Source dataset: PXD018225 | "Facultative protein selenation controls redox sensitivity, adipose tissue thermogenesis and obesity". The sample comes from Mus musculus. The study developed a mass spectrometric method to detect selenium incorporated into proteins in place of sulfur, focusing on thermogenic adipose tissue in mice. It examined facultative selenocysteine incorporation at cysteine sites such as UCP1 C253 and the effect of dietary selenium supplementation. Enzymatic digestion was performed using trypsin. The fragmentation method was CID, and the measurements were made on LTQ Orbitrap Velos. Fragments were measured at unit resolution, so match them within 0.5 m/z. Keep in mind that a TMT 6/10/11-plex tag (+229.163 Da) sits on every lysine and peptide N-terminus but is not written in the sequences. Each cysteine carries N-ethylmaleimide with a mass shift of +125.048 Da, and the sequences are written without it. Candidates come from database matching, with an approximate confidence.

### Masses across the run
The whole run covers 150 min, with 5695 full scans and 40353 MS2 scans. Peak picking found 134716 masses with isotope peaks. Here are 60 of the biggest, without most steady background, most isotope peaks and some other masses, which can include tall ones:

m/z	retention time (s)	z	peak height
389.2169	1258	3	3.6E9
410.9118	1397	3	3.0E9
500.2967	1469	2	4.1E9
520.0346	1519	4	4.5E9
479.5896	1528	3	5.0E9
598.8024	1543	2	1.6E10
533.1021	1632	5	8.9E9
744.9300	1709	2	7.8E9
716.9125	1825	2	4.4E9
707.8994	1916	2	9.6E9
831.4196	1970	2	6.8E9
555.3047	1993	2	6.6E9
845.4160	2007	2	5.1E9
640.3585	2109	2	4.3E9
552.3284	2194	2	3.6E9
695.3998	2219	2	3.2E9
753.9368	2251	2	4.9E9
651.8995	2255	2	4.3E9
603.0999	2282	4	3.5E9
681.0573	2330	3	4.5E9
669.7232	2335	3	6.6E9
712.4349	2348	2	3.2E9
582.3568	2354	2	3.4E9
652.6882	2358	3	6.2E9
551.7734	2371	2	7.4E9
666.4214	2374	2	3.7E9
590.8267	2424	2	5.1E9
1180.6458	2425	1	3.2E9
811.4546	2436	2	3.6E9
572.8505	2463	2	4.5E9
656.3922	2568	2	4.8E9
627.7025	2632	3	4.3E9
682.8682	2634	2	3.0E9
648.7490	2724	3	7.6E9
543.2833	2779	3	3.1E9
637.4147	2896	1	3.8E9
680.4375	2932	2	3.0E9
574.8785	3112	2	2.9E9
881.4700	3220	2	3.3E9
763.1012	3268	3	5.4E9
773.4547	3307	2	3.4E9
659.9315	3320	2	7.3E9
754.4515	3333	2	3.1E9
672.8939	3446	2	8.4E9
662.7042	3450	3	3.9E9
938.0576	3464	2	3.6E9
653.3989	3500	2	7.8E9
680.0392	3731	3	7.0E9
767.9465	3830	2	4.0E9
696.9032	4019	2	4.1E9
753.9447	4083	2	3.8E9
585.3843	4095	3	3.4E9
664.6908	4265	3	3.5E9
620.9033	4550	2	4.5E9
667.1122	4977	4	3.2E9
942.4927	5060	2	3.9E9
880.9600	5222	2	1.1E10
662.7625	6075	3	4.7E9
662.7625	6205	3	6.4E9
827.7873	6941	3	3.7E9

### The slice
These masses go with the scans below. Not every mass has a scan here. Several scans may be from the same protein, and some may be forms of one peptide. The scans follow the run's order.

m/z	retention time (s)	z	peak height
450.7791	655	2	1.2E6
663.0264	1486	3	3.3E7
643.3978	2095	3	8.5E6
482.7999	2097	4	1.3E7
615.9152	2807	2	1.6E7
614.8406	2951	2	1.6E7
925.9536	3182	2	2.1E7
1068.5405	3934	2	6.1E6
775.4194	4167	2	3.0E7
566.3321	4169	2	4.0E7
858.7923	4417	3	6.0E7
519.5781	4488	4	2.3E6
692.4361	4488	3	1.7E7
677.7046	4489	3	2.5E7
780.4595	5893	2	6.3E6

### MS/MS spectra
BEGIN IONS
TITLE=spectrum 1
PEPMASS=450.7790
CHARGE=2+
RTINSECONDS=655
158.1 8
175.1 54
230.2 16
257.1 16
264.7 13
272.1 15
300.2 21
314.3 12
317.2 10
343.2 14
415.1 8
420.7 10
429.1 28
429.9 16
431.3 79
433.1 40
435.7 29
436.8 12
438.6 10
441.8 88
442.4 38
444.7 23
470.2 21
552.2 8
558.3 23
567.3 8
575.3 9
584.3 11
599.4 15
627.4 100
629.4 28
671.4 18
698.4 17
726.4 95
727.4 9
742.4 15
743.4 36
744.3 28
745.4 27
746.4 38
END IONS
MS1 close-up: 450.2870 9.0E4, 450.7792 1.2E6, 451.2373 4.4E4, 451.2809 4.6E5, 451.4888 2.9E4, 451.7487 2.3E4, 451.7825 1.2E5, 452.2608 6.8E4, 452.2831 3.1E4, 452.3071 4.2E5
Candidate peptides: unknown

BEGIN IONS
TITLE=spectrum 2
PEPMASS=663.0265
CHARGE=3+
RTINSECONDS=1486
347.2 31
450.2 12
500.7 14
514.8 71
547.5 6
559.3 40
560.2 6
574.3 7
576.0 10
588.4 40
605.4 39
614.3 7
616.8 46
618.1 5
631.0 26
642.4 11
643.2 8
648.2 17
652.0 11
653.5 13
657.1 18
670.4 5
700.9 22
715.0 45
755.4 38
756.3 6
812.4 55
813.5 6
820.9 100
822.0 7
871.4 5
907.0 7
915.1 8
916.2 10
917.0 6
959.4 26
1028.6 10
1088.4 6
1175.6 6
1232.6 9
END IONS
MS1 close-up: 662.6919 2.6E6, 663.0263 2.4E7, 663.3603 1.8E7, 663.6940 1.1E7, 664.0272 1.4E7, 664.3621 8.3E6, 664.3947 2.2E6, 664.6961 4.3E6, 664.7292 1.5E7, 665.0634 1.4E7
Candidate peptides:
#1 RNAVTQEFGPVPDTAR (confidence 99%)
Assignments: y3+ 347.2; b6++ 450.2; b7++ 514.8; y5+ 559.3; y5+ M+1 560.2; b8++ 588.4; b9++ 616.8; a4+ 642.4; b4-NH3+ 653.5; b4+ 670.4; b11++ 715.0; y7+ 755.4; y7+ M+1 756.3; y8+ 812.4; y8+ M+1 813.5; b13++ 820.9; b15++ 907.0; y9+ 959.4; b7+ 1028.6; y10+ 1088.4; b8+ 1175.6; b9+ 1232.6

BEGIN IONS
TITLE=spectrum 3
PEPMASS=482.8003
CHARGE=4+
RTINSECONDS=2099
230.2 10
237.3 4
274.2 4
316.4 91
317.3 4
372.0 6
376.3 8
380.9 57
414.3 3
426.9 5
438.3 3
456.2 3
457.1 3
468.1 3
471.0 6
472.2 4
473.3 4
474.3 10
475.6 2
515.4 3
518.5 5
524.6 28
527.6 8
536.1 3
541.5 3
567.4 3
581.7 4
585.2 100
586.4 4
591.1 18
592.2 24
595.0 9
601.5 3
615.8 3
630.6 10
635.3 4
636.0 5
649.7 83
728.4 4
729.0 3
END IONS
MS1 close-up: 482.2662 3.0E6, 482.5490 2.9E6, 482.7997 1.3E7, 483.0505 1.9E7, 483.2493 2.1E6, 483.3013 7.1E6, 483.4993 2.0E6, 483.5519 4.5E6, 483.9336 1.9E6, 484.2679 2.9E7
Candidate peptides:
#1 SRPVASILDEVRK (confidence 99%)
Assignments: y3++ 316.4; y1+ 376.3; y4++ 380.9; b6++ 414.3; b2-NH3+ 456.2; b7++ 471.0; b8++ 527.6; b9++ 585.2; y8++ 595.0; y9++ 630.6; b10++ 649.7; y11++ 728.4

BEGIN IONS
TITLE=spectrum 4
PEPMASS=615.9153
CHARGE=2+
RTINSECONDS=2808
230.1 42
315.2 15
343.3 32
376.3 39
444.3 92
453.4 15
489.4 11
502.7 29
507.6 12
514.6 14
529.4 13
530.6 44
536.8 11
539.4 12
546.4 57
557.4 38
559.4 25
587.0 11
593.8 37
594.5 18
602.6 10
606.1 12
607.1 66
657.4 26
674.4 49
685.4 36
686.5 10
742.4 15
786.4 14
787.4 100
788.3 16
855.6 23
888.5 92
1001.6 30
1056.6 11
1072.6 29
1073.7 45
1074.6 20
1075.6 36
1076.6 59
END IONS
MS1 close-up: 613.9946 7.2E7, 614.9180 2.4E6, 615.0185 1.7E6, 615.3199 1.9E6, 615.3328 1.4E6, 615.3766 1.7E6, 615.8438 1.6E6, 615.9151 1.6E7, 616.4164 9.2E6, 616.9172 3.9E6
Candidate peptides:
#1 LTIQGLK (confidence 99%)
Assignments: a1+ 315.2; b1+ 343.3; y1+ 376.3; b2+ 444.3; y2+ 489.4; a3+ 529.4; b3-H2O+ 539.4; y3+ 546.4; b3+ 557.4; parent-H2O++ 607.1; y4-NH3+ or a4+ 657.4; y4+ 674.4; b4+ 685.4; b4+ M+1 686.5; b5+ 742.4; y5+ 787.4; y5+ M+1 788.3; b6+ 855.6; y6+ 888.5

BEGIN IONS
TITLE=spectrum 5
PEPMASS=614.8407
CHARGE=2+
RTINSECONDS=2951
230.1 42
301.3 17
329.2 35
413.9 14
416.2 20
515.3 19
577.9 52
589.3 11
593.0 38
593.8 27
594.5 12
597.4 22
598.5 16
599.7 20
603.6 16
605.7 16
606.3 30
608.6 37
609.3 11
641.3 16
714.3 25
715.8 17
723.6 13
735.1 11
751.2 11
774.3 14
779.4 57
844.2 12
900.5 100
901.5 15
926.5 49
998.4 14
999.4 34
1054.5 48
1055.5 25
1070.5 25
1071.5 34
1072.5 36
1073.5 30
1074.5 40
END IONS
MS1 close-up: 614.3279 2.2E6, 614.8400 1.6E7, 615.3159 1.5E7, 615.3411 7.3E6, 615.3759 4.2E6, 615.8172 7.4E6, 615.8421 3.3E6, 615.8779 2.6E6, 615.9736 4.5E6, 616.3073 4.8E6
Candidate peptides:
#1 VWTYFQR (confidence 95%)
Assignments: a1+ 301.3; b1+ 329.2; b2+ 515.3; parent-H2O++ 606.3; y5+ 714.3; b4+ 779.4; y6+ 900.5; y6+ M+1 901.5; b5+ 926.5; b6+ 1054.5; b6+ M+1 1055.5

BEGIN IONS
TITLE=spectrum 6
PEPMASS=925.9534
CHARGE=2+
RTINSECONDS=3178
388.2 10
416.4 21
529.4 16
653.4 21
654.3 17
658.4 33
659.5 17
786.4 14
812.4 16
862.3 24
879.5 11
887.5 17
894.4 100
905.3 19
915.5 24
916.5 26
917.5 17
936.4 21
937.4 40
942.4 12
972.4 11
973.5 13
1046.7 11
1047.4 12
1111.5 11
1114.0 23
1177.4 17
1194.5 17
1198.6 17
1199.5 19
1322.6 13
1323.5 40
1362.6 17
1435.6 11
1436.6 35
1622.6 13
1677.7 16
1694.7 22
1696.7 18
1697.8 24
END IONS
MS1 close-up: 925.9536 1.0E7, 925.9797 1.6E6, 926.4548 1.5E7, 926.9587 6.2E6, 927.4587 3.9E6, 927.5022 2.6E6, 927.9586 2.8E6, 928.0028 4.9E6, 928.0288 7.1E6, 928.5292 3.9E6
Candidate peptides:
#1 WIEQEGPEYWER (confidence 99%)
Assignments: a1+ 388.2; b1+ 416.4; b2+ 529.4; y4+ 653.4; b3+ 658.4; b3+ M+1 659.5; b4+ 786.4; y6-NH3+ 862.3; y6+ 879.5; a5+ 887.5; b5+ 915.5; y7+ 936.4; b6+ 972.4; y8-H2O+ 1047.4; b8+ 1198.6; y10+ 1322.6; y11+ 1435.6

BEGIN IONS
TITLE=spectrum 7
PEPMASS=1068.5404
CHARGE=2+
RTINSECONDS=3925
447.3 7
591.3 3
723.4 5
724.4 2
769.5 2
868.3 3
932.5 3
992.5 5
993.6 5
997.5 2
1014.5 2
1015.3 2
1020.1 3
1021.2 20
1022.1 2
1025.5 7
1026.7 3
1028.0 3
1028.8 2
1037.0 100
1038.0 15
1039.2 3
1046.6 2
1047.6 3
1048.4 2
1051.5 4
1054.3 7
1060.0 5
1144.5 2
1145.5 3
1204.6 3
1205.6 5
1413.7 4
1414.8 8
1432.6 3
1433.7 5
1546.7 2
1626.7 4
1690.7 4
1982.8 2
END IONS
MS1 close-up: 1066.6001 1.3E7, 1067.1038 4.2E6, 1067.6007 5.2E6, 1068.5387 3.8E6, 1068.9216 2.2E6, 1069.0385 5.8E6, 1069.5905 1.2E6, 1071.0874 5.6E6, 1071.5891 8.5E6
Candidate peptides:
#1 DVM(ox)ICPDTSLEDAK (confidence 90%)
Assignments: y2+ 447.3; b3+ 591.3; b5+ 932.5; y7+ 992.5; b7+ 1144.5; y9+ 1204.6; y10-H2O+ 1414.8; y10+ 1432.6; a11+ 1546.7

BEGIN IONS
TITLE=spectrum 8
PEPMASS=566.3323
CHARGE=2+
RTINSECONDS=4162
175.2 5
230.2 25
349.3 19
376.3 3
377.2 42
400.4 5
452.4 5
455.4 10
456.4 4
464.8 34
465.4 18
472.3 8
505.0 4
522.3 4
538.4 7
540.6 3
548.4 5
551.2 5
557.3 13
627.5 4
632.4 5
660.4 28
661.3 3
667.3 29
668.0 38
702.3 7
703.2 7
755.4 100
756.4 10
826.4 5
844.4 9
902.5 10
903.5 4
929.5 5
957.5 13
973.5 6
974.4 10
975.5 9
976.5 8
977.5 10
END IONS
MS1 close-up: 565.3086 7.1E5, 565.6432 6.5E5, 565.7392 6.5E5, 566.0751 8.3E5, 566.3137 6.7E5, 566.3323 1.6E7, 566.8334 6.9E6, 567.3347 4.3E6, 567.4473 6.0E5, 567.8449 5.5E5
Candidate peptides:
#1 FPWPSLR (confidence 95%)
Assignments: y1+ 175.2; a1+ 349.3; b1+ 377.2; y4+ 472.3; parent-H2O++ 557.3; a3+ 632.4; b3+ 660.4; b3+ M+1 661.3; y6+ 755.4; y6+ M+1 756.4; b5-H2O+ 826.4; b5+ 844.4; a6+ 929.5; b6+ 957.5

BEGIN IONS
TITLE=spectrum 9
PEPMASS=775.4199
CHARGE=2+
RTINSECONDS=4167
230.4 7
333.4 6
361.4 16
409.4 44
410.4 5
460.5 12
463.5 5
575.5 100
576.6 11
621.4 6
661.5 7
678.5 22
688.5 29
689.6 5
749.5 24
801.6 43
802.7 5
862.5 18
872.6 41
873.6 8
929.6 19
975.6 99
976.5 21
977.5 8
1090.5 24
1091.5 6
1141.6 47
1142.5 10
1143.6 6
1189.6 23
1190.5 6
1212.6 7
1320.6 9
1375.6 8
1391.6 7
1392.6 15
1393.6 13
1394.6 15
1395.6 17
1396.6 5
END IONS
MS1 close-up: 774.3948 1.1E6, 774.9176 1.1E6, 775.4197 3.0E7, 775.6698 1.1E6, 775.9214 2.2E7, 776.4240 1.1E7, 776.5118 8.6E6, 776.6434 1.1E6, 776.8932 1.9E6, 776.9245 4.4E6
Candidate peptides:
#1 MVDLLAGPDAYR (confidence 99%)
Assignments: a1+ 333.4; b1+ 361.4; y3+ 409.4; y3+ M+1 410.4; b2+ 460.5; b3+ 575.5; b3+ M+1 576.6; y5+ 621.4; y6-NH3+ 661.5; y6+ 678.5; b4+ 688.5; b4+ M+1 689.6; y7+ 749.5; b5+ 801.6; b5+ M+1 802.7; y8+ 862.5; b6+ 872.6; b6+ M+1 873.6; b7+ 929.6; y9+ 975.6; y9+ M+1 976.5; y10+ 1090.5; y10+ M+1 1091.5; b9+ 1141.6; b9+ M+1 1142.5; y11+ 1189.6; y11+ M+1 1190.5; b10+ 1212.6; b11+ 1375.6

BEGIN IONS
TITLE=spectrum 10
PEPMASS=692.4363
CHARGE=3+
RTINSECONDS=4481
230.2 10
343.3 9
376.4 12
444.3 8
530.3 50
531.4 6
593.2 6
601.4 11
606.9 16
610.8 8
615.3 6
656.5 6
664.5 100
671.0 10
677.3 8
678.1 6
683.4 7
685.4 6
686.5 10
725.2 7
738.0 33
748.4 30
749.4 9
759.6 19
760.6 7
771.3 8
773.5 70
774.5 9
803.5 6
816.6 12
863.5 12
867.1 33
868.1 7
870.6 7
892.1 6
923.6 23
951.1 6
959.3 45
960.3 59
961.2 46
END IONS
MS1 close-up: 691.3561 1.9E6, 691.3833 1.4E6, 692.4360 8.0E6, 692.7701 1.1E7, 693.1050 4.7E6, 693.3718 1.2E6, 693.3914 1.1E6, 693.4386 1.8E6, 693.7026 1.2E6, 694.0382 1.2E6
Against scan 4, the neutral mass is about 844.47 Da heavier. Recurring here: that scan's b1+, b2+, b4+ and y1+.
Candidate peptides:
#1 LTIQGLKDFAPGK (confidence 99%)
Assignments: b1+ 343.3; y1+ 376.4; b2+ 444.3; y3+ 530.3; y3+ M+1 531.4; y4+ 601.4; b7++ 606.9; y7++ 610.8; b8++ 664.5; b4+ 685.4; parent-H2O+++ 686.5; b9++ 738.0; y5+ 748.4; y5+ M+1 749.4; b10++ 773.5; y11++ 816.6; y6+ 863.5; y12++ 867.1

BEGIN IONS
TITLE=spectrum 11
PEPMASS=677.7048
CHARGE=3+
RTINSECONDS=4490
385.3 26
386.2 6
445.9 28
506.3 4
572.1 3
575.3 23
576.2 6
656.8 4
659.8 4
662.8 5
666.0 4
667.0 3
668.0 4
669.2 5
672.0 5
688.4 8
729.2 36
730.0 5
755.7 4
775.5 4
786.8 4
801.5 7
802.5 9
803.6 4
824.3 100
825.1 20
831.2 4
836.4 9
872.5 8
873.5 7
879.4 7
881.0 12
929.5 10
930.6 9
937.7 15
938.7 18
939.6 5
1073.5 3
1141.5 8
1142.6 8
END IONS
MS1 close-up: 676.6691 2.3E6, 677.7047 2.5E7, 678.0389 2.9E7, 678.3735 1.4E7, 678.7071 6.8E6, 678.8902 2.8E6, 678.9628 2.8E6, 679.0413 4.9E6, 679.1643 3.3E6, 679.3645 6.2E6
Against scan 9, this peptide measures about 481.27 Da heavier. The peaks in common include that scan's b3+, b4+, b6+ and b7+.
Candidate peptides:
#1 MVDLLAGPDAYRDLPR (confidence 99%)
Assignments: y3+ 385.3; y3+ M+1 386.2; y7++ 445.9; b3+ 575.3; b3+ M+1 576.2; b4+ 688.4; y13++ 729.2; b13++ 824.3; y15++ 836.4; b6+ 872.5; b7+ 929.5; y10-NH3+ 1142.6

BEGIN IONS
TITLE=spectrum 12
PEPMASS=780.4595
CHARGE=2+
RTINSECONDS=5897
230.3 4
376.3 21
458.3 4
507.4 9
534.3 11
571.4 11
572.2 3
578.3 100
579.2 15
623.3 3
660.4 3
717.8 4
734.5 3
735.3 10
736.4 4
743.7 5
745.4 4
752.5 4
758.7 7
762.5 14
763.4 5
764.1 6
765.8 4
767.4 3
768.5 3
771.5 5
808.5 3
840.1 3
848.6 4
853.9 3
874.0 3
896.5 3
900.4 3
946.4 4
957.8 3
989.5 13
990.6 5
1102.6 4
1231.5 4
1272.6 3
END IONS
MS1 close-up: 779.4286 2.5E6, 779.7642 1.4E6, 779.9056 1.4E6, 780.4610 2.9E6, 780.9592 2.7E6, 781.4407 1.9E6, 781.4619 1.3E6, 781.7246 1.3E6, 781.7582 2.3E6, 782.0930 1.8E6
Candidate peptides:
#1 VEAMTLDLAVLR (confidence 99%)
Assignments: y9-H2O++ 507.4; y5+ 571.4; b4+ 660.4; parent-H2O++ 771.5; y8+ 900.4; b7+ 989.5; b7+ M+1 990.6; y11+ 1231.5; b10+ 1272.6

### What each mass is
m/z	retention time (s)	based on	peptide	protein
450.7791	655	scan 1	unknown	-
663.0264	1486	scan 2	RNAVTQEFGPVPDTAR	Aco2
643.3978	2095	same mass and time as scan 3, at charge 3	SRPVASILDEVRK	Cdk5rap1
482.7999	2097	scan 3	SRPVASILDEVRK	Cdk5rap1
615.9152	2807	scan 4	LTIQGLK	Aco2
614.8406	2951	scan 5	VWTYFQR	Enpp2
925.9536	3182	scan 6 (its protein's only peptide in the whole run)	WIEQEGPEYWER	a variant or close relative of H2-K1 (rests on one peptide)
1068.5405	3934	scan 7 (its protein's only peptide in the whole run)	DVM(ox)ICPDTSLEDAK	Park7 (rests on one peptide)
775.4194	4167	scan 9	MVDLLAGPDAYR	Cdk5rap1
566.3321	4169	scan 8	FPWPSLR	Amfr
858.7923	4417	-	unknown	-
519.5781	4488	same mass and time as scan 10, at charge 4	LTIQGLKDFAPGK	Aco2
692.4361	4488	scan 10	LTIQGLKDFAPGK	Aco2
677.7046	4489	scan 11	MVDLLAGPDAYRDLPR	Cdk5rap1
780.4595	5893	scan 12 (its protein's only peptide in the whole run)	VEAMTLDLAVLR	Wwox (rests on one peptide)

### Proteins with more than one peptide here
- Scans 2, 4 and 10: 3 peptides of Aconitate hydratase, mitochondrial (Aco2, Q99KI0). These scans cover residues 633-648 and 724-736 of its 780 residues.
- Scans 3, 9 and 11: 3 peptides of Mitochondrial tRNA methylthiotransferase CDK5RAP1 (Cdk5rap1, Q8BTW8). These scans cover residues 197-212 and 275-287 of its 588 residues.